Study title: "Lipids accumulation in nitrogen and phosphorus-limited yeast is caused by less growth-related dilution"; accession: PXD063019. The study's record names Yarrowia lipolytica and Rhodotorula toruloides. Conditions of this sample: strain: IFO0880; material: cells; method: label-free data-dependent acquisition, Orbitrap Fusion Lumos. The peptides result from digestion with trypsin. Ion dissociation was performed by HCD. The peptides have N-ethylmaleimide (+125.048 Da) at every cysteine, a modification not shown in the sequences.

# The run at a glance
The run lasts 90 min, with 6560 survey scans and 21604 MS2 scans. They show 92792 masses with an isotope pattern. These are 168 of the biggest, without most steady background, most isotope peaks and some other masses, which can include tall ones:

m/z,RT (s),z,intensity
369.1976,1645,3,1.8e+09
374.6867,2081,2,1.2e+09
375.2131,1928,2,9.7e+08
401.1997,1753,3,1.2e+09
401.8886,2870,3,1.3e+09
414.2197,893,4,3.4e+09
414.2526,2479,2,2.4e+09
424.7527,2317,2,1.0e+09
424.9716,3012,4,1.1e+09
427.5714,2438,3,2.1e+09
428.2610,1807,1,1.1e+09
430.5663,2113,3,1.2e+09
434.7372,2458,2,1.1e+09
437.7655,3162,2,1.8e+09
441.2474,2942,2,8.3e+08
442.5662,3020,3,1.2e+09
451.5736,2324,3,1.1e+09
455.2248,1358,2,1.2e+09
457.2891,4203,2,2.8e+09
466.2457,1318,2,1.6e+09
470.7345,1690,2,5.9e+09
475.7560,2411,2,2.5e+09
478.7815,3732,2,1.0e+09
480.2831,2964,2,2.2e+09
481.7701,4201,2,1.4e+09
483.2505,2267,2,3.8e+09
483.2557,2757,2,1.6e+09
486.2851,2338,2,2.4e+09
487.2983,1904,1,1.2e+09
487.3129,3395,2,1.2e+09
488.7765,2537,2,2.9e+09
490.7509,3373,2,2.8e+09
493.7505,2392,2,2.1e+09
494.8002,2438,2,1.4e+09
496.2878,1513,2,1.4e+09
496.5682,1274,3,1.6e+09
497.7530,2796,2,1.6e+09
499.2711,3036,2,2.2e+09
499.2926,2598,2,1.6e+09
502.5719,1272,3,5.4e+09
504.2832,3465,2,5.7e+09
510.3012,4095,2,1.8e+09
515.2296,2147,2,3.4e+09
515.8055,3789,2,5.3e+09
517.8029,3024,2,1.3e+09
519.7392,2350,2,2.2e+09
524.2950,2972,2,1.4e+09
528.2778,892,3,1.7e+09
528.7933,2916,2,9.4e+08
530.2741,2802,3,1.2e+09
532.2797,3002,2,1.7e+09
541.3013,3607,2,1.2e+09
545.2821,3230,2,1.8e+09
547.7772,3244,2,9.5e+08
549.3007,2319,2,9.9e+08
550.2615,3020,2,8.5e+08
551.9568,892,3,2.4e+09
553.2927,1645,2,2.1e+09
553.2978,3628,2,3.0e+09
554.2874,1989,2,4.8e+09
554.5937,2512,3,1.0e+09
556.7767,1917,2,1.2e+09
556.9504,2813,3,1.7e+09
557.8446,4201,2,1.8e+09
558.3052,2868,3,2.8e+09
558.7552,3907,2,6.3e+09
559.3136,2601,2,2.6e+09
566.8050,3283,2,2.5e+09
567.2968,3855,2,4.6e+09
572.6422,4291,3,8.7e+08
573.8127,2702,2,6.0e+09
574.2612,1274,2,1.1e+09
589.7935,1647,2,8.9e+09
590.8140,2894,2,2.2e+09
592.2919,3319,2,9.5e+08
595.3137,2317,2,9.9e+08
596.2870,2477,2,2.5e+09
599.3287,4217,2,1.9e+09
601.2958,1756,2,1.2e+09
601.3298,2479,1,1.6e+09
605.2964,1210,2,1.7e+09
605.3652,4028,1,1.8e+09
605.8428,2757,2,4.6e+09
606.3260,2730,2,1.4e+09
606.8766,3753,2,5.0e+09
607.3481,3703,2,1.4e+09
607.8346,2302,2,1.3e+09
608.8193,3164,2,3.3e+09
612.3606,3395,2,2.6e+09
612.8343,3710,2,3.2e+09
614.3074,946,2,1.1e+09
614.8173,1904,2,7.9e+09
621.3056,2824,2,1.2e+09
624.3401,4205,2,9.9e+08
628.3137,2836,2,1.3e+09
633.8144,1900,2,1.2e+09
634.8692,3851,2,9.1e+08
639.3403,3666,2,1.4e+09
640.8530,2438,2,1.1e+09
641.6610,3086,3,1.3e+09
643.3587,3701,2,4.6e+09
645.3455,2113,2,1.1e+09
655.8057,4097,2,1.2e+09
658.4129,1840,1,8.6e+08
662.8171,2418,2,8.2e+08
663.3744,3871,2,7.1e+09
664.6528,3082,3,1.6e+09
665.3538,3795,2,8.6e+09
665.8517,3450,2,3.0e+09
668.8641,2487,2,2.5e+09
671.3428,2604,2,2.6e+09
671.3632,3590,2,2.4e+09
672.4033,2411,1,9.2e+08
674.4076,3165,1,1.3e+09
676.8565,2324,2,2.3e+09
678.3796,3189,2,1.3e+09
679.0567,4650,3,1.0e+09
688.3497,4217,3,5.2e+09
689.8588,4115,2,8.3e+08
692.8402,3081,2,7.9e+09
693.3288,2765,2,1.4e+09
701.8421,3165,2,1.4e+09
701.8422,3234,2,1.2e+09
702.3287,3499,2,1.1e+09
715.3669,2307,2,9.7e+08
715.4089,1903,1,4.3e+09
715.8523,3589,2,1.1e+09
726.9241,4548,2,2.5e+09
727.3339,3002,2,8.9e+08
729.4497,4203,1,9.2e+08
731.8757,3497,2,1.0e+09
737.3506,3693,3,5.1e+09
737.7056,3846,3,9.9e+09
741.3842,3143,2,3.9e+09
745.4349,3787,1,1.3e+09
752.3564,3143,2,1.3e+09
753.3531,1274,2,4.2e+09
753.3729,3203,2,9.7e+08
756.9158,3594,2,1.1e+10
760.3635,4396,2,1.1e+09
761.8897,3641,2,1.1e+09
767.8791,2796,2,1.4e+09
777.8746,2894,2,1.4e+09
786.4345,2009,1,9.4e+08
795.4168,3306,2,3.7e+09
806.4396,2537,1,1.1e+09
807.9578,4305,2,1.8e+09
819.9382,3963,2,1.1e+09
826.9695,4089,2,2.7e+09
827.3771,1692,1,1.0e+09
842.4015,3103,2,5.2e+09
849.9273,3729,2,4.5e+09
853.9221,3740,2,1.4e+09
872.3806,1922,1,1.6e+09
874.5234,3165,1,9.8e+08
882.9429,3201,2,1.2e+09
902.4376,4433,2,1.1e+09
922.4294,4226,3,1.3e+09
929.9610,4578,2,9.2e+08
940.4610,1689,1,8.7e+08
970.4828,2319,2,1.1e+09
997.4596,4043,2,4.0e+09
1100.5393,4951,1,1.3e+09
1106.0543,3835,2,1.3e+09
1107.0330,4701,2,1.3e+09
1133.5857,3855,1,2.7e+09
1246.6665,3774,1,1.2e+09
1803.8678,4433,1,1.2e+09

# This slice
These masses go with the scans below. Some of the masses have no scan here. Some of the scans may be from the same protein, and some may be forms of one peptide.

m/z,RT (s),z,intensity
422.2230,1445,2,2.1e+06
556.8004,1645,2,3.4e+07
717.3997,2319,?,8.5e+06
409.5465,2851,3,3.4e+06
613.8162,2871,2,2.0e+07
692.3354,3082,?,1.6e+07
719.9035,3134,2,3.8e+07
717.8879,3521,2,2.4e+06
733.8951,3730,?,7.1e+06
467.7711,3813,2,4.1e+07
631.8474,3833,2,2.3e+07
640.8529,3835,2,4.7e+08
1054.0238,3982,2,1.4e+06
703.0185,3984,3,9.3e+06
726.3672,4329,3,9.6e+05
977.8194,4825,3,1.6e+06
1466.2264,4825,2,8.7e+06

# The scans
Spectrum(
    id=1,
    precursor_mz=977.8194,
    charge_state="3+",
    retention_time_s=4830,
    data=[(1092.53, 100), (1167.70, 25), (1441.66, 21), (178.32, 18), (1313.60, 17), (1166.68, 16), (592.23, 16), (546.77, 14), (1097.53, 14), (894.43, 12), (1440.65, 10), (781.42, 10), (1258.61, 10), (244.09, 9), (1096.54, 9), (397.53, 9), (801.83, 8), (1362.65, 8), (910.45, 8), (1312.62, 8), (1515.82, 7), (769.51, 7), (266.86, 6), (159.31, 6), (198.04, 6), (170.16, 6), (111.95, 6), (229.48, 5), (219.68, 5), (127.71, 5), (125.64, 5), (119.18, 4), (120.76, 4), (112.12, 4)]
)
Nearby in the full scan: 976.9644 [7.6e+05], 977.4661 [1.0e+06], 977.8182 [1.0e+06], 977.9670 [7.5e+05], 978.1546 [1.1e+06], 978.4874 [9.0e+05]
Peaks accounted for: 894.43 -> y8, 1092.53 -> y10 +PT, 546.77 -> y10(2+), 1362.65 -> y13 +NGV, 592.23 -> b5, 1258.61 -> b12
Candidate peptides: {"SENNFPSLAALNPTLNGVPTSTTNTSQR": "60%"}
Source protein: RING-type E3 ubiquitin transferase (FGENESH: predicted gene_4.125, A0A0K3CC63), if the peptide is right

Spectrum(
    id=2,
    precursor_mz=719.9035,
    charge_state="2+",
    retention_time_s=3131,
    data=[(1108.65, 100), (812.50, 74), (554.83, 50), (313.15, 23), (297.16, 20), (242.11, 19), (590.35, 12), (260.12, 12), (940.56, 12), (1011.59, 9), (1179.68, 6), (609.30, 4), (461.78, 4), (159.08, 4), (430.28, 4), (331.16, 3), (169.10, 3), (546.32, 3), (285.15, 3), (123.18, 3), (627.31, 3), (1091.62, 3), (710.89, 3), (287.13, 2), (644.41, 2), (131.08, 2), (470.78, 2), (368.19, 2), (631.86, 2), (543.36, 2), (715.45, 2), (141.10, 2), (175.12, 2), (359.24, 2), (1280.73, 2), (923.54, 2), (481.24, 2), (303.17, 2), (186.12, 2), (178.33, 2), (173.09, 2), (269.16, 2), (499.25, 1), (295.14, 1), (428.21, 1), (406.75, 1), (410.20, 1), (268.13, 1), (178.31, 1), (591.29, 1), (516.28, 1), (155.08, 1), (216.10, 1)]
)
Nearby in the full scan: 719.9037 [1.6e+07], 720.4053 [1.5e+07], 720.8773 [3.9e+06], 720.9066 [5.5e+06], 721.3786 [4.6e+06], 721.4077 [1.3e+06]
Peaks accounted for: 175.12 -> y1 +R, 359.24 -> y3 +AL, 430.28 -> y4 +A, 543.36 -> y5 +L, 644.41 -> y6 +T, 715.45 -> y7 +A, 812.50 -> y8 +P, 406.75 -> y8(2+), 940.56 -> y9 +Q, 470.78 -> y9(2+), 1011.59 -> y10 +A, 1108.65 -> y11 +P, 554.83 -> y11(2+), 1179.68 -> y12 +A, 590.35 -> y12(2+), 1280.73 -> y13 +T, 159.08 -> b2 +SA, 260.12 -> b3 +T, 331.16 -> b4 +A, 428.21 -> b5 +P, 499.25 -> b6 +A, 627.31 -> b7 +Q, 923.54 -> y9-NH3, 461.78 -> y9-H2O(2+), 1091.62 -> y11-NH3, 546.32 -> y11-NH3(2+), 631.86 -> y13-H2O(2+), 242.11 -> b3-H2O, 313.15 -> b4-H2O, 410.20 -> b5-H2O, 481.24 -> b6-H2O, 609.30 -> b7-H2O, 131.08 -> a2, 303.17 -> a4, 710.89 -> precursor-H2O(2+), 141.10 -> int. AP-CO, 155.08 -> int. AT-H2O, 169.10 -> int. AP, 173.09 -> int. AT, 297.16 -> int. PAQ, 368.19 -> int. APAQ
Candidate peptides: {"SATAPAQPATLAALR": "99%"}
Source protein: Uncharacterized protein (AAT19DRAFT_14635, A0A2T0A8D7)

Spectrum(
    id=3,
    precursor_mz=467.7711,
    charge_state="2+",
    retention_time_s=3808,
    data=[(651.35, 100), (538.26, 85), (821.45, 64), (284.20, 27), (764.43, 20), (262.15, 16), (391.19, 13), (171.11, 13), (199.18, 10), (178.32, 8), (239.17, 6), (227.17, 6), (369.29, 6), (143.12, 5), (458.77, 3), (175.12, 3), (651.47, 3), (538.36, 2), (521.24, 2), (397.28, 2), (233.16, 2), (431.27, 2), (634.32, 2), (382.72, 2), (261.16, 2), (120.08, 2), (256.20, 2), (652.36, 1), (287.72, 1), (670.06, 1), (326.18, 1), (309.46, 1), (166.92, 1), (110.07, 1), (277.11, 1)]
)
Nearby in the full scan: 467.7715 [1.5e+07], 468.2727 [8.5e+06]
Peaks accounted for: 175.12 -> y1 +R, 262.15 -> y2 +S, 391.19 -> y3 +E, 538.26 -> y4 +F, 651.35 -> y5 +L, 326.18 -> y5(2+), 764.43 -> y6 +I, 382.72 -> y6(2+), 821.45 -> y7 +G, 171.11 -> b2 +LG, 284.20 -> b3 +I, 397.28 -> b4 +L, 521.24 -> y4-NH3, 634.32 -> y5-NH3, 143.12 -> a2, 256.20 -> a3, 369.29 -> a4, 458.77 -> precursor-H2O(2+), 199.18 -> int. IL-CO, 227.17 -> int. IL, 233.16 -> int. LF-CO, 261.16 -> int. LF, 431.27 -> int. GILF, 120.08 -> imm(F)
Candidate peptides: {"LGILFESR": "99%"}
Source protein: RING-type E3 ubiquitin transferase (FGENESH: predicted gene_4.125, A0A0K3CC63)

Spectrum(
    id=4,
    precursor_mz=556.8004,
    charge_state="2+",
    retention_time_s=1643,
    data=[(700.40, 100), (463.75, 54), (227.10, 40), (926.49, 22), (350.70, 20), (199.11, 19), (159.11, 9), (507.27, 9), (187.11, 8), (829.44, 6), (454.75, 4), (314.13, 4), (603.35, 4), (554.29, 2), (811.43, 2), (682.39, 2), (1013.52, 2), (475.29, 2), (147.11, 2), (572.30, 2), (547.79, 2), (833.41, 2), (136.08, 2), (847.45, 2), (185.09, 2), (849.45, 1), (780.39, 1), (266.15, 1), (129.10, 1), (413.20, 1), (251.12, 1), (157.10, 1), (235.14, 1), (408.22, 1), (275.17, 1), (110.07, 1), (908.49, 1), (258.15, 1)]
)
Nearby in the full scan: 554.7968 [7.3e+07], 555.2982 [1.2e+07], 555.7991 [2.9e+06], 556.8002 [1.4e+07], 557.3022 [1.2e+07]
Peaks accounted for: 147.11 -> y1 +K, 275.17 -> y2 +Q, 475.29 -> y4 +SL, 603.35 -> y6 +GA, 700.40 -> y7 +P, 350.70 -> y7(2+), 829.44 -> y8 +E, 926.49 -> y9 +P, 463.75 -> y9(2+), 1013.52 -> y10 +S, 507.27 -> y10(2+), 187.11 -> b2 +VS, 413.20 -> b4 +PE, 129.10 -> y1-H2O, 258.15 -> y2-NH3, 682.39 -> y7-H2O, 811.43 -> y8-H2O, 908.49 -> y9-H2O, 454.75 -> y9-H2O(2+), 266.15 -> b3-H2O, 159.11 -> a2, 157.10 -> int. SP-CO, 185.09 -> int. SP, 199.11 -> int. PE-CO, 227.10 -> int. PE, 314.13 -> int. SPE, 554.29 -> int. PGASLQ
Candidate peptides: {"VSPEPGASLQK": "99%"}
Source protein: Uncharacterized protein (AAT19DRAFT_14635, A0A2T0A8D7)

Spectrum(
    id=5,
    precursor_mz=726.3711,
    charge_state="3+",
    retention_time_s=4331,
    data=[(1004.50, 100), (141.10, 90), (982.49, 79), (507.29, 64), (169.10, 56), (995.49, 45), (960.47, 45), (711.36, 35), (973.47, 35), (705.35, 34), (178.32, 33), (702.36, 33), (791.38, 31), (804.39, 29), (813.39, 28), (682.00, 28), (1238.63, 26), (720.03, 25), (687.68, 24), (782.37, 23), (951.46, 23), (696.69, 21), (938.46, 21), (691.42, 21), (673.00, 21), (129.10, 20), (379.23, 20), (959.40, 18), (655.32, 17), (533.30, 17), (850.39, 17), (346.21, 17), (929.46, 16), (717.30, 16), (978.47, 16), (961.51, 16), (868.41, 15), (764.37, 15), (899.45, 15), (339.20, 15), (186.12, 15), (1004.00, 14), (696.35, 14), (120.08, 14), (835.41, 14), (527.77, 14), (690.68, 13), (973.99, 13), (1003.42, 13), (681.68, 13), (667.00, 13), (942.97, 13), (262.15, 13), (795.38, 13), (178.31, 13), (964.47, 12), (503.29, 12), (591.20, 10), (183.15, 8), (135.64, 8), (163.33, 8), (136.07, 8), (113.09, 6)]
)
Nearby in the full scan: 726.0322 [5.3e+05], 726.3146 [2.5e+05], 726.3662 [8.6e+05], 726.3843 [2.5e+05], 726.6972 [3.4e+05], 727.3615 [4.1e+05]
Peaks accounted for: no ion series assigned
Candidate peptides: unknown

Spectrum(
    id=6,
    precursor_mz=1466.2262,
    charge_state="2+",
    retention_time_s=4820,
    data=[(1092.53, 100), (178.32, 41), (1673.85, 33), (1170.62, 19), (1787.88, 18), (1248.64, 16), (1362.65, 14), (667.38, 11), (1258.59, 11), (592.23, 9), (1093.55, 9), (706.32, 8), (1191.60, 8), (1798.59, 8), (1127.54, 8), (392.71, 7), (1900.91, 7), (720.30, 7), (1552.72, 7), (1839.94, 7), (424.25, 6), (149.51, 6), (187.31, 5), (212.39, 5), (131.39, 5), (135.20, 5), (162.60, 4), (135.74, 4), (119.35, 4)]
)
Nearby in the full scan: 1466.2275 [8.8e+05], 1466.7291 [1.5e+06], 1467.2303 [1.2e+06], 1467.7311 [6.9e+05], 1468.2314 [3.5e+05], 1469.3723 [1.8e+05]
Peaks accounted for: 1092.53 -> y10, 1191.60 -> y11 +V, 1248.64 -> y12 +G, 1362.65 -> y13 +N, 1673.85 -> y16 +PTL, 1787.88 -> y17 +N, 1170.62 -> y23(2+), 592.23 -> b5, 1258.59 -> b12, 1839.94 -> b18, 1127.54 -> b11-NH3
Candidate peptides: {"SENNFPSLAALNPTLNGVPTSTTNTSQR": "90%"}
Source protein: RING-type E3 ubiquitin transferase (FGENESH: predicted gene_4.125, A0A0K3CC63)

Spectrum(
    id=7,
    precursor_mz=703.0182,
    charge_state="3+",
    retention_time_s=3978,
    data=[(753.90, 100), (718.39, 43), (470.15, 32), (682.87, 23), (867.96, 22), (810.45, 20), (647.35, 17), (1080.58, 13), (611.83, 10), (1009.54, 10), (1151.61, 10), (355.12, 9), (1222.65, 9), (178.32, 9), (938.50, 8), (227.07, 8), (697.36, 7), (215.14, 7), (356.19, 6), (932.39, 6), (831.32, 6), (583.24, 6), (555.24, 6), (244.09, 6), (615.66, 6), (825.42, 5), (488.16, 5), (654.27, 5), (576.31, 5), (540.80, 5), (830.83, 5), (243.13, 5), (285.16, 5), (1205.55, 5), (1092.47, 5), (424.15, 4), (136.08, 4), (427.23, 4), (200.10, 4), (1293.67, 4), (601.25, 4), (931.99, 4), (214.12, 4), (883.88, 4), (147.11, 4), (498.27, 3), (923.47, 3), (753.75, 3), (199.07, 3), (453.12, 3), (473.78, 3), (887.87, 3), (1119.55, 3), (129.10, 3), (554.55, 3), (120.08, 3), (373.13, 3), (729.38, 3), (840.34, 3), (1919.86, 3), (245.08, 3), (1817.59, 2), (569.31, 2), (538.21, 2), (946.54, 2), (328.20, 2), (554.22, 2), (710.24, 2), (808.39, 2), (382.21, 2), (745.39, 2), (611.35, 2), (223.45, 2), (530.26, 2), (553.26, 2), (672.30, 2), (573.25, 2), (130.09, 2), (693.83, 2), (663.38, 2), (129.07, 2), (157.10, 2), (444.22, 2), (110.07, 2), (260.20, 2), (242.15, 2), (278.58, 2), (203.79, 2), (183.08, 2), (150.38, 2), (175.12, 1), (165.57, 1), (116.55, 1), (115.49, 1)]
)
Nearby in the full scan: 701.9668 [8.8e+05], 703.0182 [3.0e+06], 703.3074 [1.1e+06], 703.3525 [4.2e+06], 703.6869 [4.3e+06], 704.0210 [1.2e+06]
Peaks accounted for: 147.11 -> y1 +K, 260.20 -> y2 +L, 697.36 -> y6, 825.42 -> y7 +Q, 938.50 -> y8 +L, 1009.54 -> y9 +A, 1080.58 -> y10 +A, 540.80 -> y10(2+), 1151.61 -> y11 +A, 576.31 -> y11(2+), 1222.65 -> y12 +A, 611.83 -> y12(2+), 1293.67 -> y13 +A, 647.35 -> y13(2+), 682.87 -> y14(2+) +A, 718.39 -> y15(2+) +A, 753.90 -> y16(2+) +A, 810.45 -> y17(2+) +I, 867.96 -> y18(2+) +D, 931.99 -> y19(2+) +Q, 245.08 -> b2 +ED, 373.13 -> b3 +Q, 488.16 -> b4 +D, 601.25 -> b5 +I, 129.10 -> y1-H2O, 130.09 -> y1-NH3, 808.39 -> y7-NH3, 745.39 -> y16-NH3(2+), 923.47 -> y19-NH3(2+), 227.07 -> b2-H2O, 355.12 -> b3-H2O, 470.15 -> b4-H2O, 583.24 -> b5-H2O, 654.27 -> b6-H2O, 573.25 -> a5, 214.12 -> int. AAA, 242.15 -> int. LQ, 244.09 -> int. DQ, 285.16 -> int. AAAA, 110.07 -> imm(H)
Candidate peptides: {"EDQDIAAAAAAAALQHGDQLK": "99%"}
Source protein: Uncharacterized protein (AAT19DRAFT_14635, A0A2T0A8D7)

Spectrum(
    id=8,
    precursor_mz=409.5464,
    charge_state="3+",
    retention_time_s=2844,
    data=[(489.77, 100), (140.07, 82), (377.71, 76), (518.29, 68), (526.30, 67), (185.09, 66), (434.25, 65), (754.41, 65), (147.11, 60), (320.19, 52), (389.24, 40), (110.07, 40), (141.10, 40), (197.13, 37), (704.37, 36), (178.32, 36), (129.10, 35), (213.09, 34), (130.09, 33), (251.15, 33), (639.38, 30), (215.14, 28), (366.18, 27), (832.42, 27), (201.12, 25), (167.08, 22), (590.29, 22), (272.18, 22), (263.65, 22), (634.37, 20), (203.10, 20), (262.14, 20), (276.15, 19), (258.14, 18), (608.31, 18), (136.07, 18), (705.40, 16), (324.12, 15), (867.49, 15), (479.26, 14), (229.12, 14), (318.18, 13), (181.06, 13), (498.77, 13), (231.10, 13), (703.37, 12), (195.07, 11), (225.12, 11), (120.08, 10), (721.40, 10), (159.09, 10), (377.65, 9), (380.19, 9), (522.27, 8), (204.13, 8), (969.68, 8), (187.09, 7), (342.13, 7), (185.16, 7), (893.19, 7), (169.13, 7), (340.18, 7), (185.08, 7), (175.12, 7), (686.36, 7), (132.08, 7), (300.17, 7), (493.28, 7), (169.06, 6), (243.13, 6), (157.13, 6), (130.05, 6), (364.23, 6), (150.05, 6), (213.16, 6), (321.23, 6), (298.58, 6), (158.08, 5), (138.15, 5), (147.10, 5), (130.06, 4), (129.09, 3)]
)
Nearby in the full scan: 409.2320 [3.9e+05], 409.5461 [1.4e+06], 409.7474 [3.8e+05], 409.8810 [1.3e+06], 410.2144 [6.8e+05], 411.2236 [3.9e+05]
Peaks accounted for: 147.11 -> y1 +K, 276.15 -> y2 +E, 389.24 -> y3 +L, 526.30 -> y4 +H, 263.65 -> y4(2+), 639.38 -> y5 +L, 320.19 -> y5(2+), 754.41 -> y6 +D, 377.71 -> y6(2+), 867.49 -> y7 +L, 434.25 -> y7(2+), 498.77 -> y8(2+) +E, 231.10 -> b2 +ET, 129.10 -> y1-H2O, 130.09 -> y1-NH3, 258.14 -> y2-H2O, 489.77 -> y8-H2O(2+), 213.09 -> b2-H2O, 342.13 -> b3-H2O, 203.10 -> a2, 201.12 -> int. LD-CO, 215.14 -> int. EL-CO, 225.12 -> int. EL-H2O, 229.12 -> int. LD, 243.13 -> int. EL, 251.15 -> int. LH, 364.23 -> int. LHL, 366.18 -> int. DLH, 380.19 -> int. HLE, 479.26 -> int. LDLH, 493.28 -> int. LHLE, 110.07 -> imm(H)
Candidate peptides: {"ETELDLHLEK": "99%"}
Source protein: RING-type E3 ubiquitin transferase (FGENESH: predicted gene_4.125, A0A0K3CC63)

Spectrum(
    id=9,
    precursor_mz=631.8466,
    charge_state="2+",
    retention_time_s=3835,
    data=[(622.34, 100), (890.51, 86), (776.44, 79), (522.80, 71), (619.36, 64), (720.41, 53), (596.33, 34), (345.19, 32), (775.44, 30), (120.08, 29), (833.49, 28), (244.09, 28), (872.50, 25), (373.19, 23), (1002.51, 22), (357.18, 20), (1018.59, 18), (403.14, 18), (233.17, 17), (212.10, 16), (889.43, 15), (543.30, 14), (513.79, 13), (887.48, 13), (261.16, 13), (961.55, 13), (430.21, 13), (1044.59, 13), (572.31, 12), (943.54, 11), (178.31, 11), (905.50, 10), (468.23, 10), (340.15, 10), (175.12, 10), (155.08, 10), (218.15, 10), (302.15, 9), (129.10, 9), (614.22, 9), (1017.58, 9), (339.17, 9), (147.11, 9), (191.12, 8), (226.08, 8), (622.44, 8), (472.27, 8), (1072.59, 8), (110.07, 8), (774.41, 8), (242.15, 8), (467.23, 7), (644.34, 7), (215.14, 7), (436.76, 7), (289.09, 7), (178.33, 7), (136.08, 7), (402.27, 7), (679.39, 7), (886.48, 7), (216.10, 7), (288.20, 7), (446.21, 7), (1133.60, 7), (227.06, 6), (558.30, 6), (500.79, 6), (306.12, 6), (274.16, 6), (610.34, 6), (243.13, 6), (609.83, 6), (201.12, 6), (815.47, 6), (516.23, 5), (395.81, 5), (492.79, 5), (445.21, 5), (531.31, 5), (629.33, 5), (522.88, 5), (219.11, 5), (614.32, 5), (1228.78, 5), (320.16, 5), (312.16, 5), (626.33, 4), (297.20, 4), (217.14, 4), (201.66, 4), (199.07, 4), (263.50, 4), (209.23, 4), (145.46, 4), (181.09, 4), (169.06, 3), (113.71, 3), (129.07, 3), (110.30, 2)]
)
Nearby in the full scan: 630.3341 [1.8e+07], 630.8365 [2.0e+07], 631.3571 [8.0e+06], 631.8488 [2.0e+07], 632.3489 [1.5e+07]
Peaks accounted for: 175.12 -> y1 +R, 288.20 -> y2 +L, 619.36 -> y5 +PAY, 720.41 -> y6 +T, 833.49 -> y7 +L, 890.51 -> y8 +G, 961.55 -> y9 +A, 1044.59 -> y10 +T(-h2o), 522.80 -> y10(2+), 596.33 -> y11(2+) +F, 219.11 -> b2 +AF, 302.15 -> b3 +T(-h2o), 373.19 -> b4 +A, 430.21 -> b5 +G, 543.30 -> b6 +L, 644.34 -> b7 +T, 815.47 -> y7-H2O, 872.50 -> y8-H2O, 436.76 -> y8-H2O(2+), 943.54 -> y9-H2O, 472.27 -> y9-H2O(2+), 513.79 -> y10-H2O(2+), 626.33 -> b7-H2O, 191.12 -> a2, 274.16 -> a3, 345.19 -> a4, 129.07 -> int. AG, 155.08 -> int. T(-h2o)A, 212.10 -> int. T(-h2o)AG, 215.14 -> int. LT, 242.15 -> int. AGL, 120.08 -> imm(F), 136.08 -> imm(Y)
Candidate peptides: {"AFT(-h2o)AGLTPAYLR": "75%"}
Source protein: RHTO0S14e00804g1_1 (RHTO0S_14e00804g, A0A061BJN1), if the peptide is right

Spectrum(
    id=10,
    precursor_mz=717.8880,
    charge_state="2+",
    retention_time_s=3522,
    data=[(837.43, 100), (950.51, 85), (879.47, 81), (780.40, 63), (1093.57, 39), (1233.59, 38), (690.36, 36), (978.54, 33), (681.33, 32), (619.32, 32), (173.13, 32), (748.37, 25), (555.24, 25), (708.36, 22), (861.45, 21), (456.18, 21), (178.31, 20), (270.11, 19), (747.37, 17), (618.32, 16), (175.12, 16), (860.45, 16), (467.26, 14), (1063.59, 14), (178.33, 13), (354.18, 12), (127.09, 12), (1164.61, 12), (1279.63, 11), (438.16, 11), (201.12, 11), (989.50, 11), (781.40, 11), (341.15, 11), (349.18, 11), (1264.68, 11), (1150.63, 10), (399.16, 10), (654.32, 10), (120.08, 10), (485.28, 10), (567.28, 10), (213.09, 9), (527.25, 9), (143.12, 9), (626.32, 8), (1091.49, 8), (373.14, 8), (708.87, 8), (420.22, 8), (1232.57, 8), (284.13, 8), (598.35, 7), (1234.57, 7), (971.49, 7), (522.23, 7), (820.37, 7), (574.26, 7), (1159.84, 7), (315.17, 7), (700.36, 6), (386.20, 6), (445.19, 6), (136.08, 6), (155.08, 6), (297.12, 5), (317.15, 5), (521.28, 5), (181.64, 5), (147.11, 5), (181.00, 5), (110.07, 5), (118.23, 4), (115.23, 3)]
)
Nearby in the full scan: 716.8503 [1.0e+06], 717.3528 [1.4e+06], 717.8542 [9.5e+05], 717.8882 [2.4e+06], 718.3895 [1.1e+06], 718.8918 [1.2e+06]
Peaks accounted for: 175.12 -> y1 +R, 619.32 -> y6, 690.36 -> y7 +A, 837.43 -> y8 +F, 950.51 -> y9 +L, 1063.59 -> y10 +L, 1150.63 -> y11 +S, 1264.68 -> y12 +N, 485.28 -> b5, 598.35 -> b6 +L, 354.18 -> b4-H2O, 467.26 -> b5-H2O, 143.12 -> a2, 315.17 -> int. NSL, 120.08 -> imm(F)
Candidate peptides: {"AVNSLLFASNTAAR": "99%"}
Source protein: RHTO0S14e00804g1_1 (RHTO0S_14e00804g, A0A061BJN1)

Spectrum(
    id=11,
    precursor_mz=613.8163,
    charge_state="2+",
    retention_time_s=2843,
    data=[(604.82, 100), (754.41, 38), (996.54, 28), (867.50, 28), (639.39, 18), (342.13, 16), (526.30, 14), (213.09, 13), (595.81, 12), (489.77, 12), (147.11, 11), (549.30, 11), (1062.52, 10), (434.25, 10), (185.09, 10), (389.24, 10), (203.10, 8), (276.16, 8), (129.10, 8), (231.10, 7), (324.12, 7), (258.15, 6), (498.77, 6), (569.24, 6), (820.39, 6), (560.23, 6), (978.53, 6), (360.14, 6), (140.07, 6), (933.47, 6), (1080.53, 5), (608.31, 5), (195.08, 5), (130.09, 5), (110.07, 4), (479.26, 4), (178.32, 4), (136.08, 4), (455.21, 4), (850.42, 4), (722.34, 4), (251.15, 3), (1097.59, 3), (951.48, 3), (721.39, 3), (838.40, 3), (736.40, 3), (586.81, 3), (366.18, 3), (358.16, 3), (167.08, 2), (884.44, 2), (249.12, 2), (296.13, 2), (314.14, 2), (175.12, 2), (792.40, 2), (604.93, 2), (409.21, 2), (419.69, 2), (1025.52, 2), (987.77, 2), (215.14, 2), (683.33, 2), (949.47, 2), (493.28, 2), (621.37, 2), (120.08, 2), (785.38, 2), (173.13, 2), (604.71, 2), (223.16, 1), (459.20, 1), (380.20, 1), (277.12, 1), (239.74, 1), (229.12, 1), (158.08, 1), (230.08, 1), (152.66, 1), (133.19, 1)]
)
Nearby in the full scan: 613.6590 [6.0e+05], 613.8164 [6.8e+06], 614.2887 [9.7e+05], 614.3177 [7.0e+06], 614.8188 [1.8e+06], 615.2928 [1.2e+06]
The same neutral mass as scan 8, at another charge and at about the same time. The peaks in common include scan 8's y2, y3, y4, y5, y6, y7, y7(2+) and y8(2+).
Peaks accounted for: 147.11 -> y1 +K, 276.16 -> y2 +E, 389.24 -> y3 +L, 526.30 -> y4 +H, 639.39 -> y5 +L, 754.41 -> y6 +D, 867.50 -> y7 +L, 434.25 -> y7(2+), 996.54 -> y8 +E, 498.77 -> y8(2+), 1097.59 -> y9 +T, 549.30 -> y9(2+), 231.10 -> b2 +ET, 360.14 -> b3 +E, 838.40 -> b7, 951.48 -> b8 +L, 1080.53 -> b9 +E, 129.10 -> y1-H2O, 130.09 -> y1-NH3, 258.15 -> y2-H2O, 621.37 -> y5-H2O, 736.40 -> y6-H2O, 978.53 -> y8-H2O, 489.77 -> y8-H2O(2+), 213.09 -> b2-H2O, 342.13 -> b3-H2O, 455.21 -> b4-H2O, 683.33 -> b6-H2O, 820.39 -> b7-H2O, 933.47 -> b8-H2O, 1062.52 -> b9-H2O, 203.10 -> a2, 604.82 -> precursor-H2O(2+), 223.16 -> int. LH-CO, 229.12 -> int. LD, 251.15 -> int. LH, 358.16 -> int. ELD, 366.18 -> int. DLH, 380.20 -> int. HLE, 479.26 -> int. LDLH, 493.28 -> int. LHLE, 110.07 -> imm(H)
Candidate peptides: {"ETELDLHLEK": "99%"}
Source protein: RING-type E3 ubiquitin transferase (FGENESH: predicted gene_4.125, A0A0K3CC63)

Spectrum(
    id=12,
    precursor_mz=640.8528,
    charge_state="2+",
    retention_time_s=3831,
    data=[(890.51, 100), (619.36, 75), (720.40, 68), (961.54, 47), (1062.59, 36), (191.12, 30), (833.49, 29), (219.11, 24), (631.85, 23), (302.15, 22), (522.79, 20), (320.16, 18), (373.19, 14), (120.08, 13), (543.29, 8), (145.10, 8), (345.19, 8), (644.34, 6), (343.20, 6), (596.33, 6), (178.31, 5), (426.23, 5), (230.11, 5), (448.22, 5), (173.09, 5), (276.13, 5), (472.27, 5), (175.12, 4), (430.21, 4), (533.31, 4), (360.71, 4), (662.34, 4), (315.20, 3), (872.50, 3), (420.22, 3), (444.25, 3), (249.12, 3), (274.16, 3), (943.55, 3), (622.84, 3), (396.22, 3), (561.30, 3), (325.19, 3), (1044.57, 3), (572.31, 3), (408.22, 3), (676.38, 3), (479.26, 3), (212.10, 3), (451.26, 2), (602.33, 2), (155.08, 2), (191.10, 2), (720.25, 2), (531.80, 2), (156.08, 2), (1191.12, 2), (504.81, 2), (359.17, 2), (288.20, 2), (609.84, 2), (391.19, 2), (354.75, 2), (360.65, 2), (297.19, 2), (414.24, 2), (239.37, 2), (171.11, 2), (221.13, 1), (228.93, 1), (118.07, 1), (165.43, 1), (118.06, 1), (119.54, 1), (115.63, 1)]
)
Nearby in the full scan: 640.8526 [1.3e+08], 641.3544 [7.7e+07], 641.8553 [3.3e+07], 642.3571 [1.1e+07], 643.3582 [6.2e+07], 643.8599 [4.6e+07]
Peaks accounted for: 175.12 -> y1 +R, 288.20 -> y2 +L, 451.26 -> y3 +Y, 619.36 -> y5 +PA, 720.40 -> y6 +T, 360.71 -> y6(2+), 833.49 -> y7 +L, 890.51 -> y8 +G, 961.54 -> y9 +A, 1062.59 -> y10 +T, 531.80 -> y10(2+), 219.11 -> b2 +AF, 320.16 -> b3 +T, 391.19 -> b4 +A, 448.22 -> b5 +G, 561.30 -> b6 +L, 662.34 -> b7 +T, 602.33 -> y5-NH3, 872.50 -> y8-H2O, 472.27 -> y9-H2O(2+), 1044.57 -> y10-H2O, 522.79 -> y10-H2O(2+), 596.33 -> y11-H2O(2+), 302.15 -> b3-H2O, 373.19 -> b4-H2O, 430.21 -> b5-H2O, 543.29 -> b6-H2O, 644.34 -> b7-H2O, 191.12 -> a2, 420.22 -> a5, 533.31 -> a6, 631.85 -> precursor-H2O(2+), 145.10 -> int. TA-CO, 155.08 -> int. TA-H2O, 171.11 -> int. GL, 173.09 -> int. TA, 212.10 -> int. TAG-H2O, 221.13 -> int. FT-CO, 230.11 -> int. TAG, 249.12 -> int. FT, 343.20 -> int. TAGL, 120.08 -> imm(F)
Candidate peptides: {"AFTAGLTPAYLR": "99%"}
Source protein: RHTO0S14e00804g1_1 (RHTO0S_14e00804g, A0A061BJN1)

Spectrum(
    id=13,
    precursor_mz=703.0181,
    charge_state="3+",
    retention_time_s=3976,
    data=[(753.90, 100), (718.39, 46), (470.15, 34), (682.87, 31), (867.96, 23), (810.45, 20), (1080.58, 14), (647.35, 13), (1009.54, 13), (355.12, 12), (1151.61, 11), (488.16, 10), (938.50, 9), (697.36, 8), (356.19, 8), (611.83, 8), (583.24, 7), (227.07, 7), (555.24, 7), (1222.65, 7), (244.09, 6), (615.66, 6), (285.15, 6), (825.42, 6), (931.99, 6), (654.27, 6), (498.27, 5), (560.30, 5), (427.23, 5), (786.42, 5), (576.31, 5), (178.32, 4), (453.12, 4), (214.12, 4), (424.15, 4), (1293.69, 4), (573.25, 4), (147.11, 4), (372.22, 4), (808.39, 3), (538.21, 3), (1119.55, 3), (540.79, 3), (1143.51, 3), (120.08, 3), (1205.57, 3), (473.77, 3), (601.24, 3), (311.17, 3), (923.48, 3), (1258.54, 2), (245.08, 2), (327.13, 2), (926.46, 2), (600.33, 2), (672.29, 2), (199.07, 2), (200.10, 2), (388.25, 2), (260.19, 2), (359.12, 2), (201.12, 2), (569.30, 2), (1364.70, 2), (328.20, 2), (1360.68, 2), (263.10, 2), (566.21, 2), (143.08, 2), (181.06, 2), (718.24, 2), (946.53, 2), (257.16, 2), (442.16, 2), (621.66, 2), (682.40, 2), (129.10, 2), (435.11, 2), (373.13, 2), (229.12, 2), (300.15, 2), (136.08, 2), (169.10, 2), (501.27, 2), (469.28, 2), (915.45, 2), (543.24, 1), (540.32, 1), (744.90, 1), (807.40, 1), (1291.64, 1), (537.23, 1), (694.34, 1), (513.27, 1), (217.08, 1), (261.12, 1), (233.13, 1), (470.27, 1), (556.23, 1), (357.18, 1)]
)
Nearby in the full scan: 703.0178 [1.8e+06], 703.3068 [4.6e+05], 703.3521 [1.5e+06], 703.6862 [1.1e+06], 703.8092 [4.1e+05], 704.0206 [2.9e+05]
The same precursor as scan 7 and at about the same time. The peaks in common include scan 7's y13, y13(2+), y14(2+), y15(2+), y16(2+), y17(2+), y18(2+) and y19(2+).
Peaks accounted for: 147.11 -> y1 +K, 260.19 -> y2 +L, 388.25 -> y3 +Q, 560.30 -> y5 +GD, 697.36 -> y6 +H, 825.42 -> y7 +Q, 938.50 -> y8 +L, 1009.54 -> y9 +A, 1080.58 -> y10 +A, 540.79 -> y10(2+), 1151.61 -> y11 +A, 576.31 -> y11(2+), 1222.65 -> y12 +A, 611.83 -> y12(2+), 1293.69 -> y13 +A, 647.35 -> y13(2+), 682.87 -> y14(2+) +A, 718.39 -> y15(2+) +A, 753.90 -> y16(2+) +A, 810.45 -> y17(2+) +I, 867.96 -> y18(2+) +D, 931.99 -> y19(2+) +Q, 621.66 -> y19(3+), 245.08 -> b2 +ED, 373.13 -> b3 +Q, 488.16 -> b4 +D, 601.24 -> b5 +I, 672.29 -> b6 +A, 129.10 -> y1-H2O, 807.40 -> y7-H2O, 808.39 -> y7-NH3, 744.90 -> y16-H2O(2+), 923.48 -> y19-NH3(2+), 227.07 -> b2-H2O, 355.12 -> b3-H2O, 470.15 -> b4-H2O, 583.24 -> b5-H2O, 654.27 -> b6-H2O, 217.08 -> a2, 573.25 -> a5, 143.08 -> int. AA, 201.12 -> int. DI-CO, 214.12 -> int. AAA, 229.12 -> int. DI, 244.09 -> int. DQ, 285.15 -> int. AAAA, 300.15 -> int. DIA, 357.18 -> int. QDI, 359.12 -> int. DQD
Candidate peptides: {"EDQDIAAAAAAAALQHGDQLK": "99%"}
Source protein: Uncharacterized protein (AAT19DRAFT_14635, A0A2T0A8D7)

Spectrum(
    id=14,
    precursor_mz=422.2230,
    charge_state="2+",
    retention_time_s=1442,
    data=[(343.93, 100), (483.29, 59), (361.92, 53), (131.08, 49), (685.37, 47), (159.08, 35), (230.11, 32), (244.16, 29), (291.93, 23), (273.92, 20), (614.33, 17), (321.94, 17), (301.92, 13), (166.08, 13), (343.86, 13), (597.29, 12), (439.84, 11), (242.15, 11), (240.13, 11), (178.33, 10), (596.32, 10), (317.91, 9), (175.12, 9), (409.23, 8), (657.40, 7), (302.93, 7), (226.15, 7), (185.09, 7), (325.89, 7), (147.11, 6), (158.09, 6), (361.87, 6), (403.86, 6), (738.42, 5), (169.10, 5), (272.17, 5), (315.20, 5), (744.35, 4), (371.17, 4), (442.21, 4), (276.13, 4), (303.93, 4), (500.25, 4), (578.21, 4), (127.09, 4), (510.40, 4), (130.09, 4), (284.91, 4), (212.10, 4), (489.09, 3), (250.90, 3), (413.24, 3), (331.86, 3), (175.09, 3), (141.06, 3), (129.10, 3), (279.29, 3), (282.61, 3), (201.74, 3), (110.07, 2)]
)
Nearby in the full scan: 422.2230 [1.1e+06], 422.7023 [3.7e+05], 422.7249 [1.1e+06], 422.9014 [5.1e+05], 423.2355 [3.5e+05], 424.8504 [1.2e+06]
Peaks accounted for: 147.11 -> y1 +K, 244.16 -> y2 +P, 315.20 -> y3 +A, 483.29 -> y5 +PA, 242.15 -> y5(2+), 614.33 -> y6 +M, 685.37 -> y7 +A, 159.08 -> b2 +SA, 230.11 -> b3 +A, 129.10 -> y1-H2O, 130.09 -> y1-NH3, 226.15 -> y2-H2O, 141.06 -> b2-H2O, 212.10 -> b3-H2O, 131.08 -> a2, 240.13 -> int. PAA, 371.17 -> int. AAMP
Candidate peptides: {"SAAMPAAPK": "99%"}
Source protein: DNA polymerase delta subunit 3 (FGENESH: predicted gene_3.140, A0A0K3CAE5)

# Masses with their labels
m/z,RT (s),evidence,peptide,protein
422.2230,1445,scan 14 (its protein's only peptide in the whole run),SAAMPAAPK,DNA polymerase delta subunit 3 (A0A0K3CAE5) (rests on one peptide)
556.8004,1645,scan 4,VSPEPGASLQK,Uncharacterized protein (A0A2T0A8D7)
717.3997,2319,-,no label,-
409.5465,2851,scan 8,ETELDLHLEK,RING-type E3 ubiquitin transferase (A0A0K3CC63)
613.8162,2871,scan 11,ETELDLHLEK,RING-type E3 ubiquitin transferase (A0A0K3CC63)
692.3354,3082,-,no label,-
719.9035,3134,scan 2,SATAPAQPATLAALR,Uncharacterized protein (A0A2T0A8D7)
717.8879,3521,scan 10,AVNSLLFASNTAAR,RHTO0S14e00804g1_1 (A0A061BJN1)
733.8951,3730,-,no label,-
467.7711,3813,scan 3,LGILFESR,RING-type E3 ubiquitin transferase (A0A0K3CC63)
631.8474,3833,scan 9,AFT(-h2o)AGLTPAYLR (uncertain),"RHTO0S14e00804g1_1 (A0A061BJN1), if the peptide is right"
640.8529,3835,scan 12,AFTAGLTPAYLR,RHTO0S14e00804g1_1 (A0A061BJN1)
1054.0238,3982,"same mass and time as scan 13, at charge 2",EDQDIAAAAAAAALQHGDQLK,Uncharacterized protein (A0A2T0A8D7)
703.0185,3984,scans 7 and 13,EDQDIAAAAAAAALQHGDQLK,Uncharacterized protein (A0A2T0A8D7)
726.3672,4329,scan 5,no label,-
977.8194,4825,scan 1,SENNFPSLAALNPTLNGVPTSTTNTSQR (uncertain),"RING-type E3 ubiquitin transferase (A0A0K3CC63), if the peptide is right"
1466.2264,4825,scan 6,SENNFPSLAALNPTLNGVPTSTTNTSQR,RING-type E3 ubiquitin transferase (A0A0K3CC63)

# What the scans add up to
- Scans 2, 4, 7 and 13: 3 peptides of Uncharacterized protein (AAT19DRAFT_14635, A0A2T0A8D7). These scans cover residues 475-485, 952-966 and 1177-1197 of its 1241 residues.
- Scans 3, 6, 8 and 11: 3 peptides of RING-type E3 ubiquitin transferase (FGENESH: predicted gene_4.125, A0A0K3CC63). These scans cover residues 190-197, 285-294 and 583-610 of its 823 residues. Scan 1 may belong here too.
- Scans 10 and 12: 2 peptides of RHTO0S14e00804g1_1 (RHTO0S_14e00804g, A0A061BJN1). These scans cover residues 87-100 and 264-275 of its 300 residues. Scan 9 may belong here too.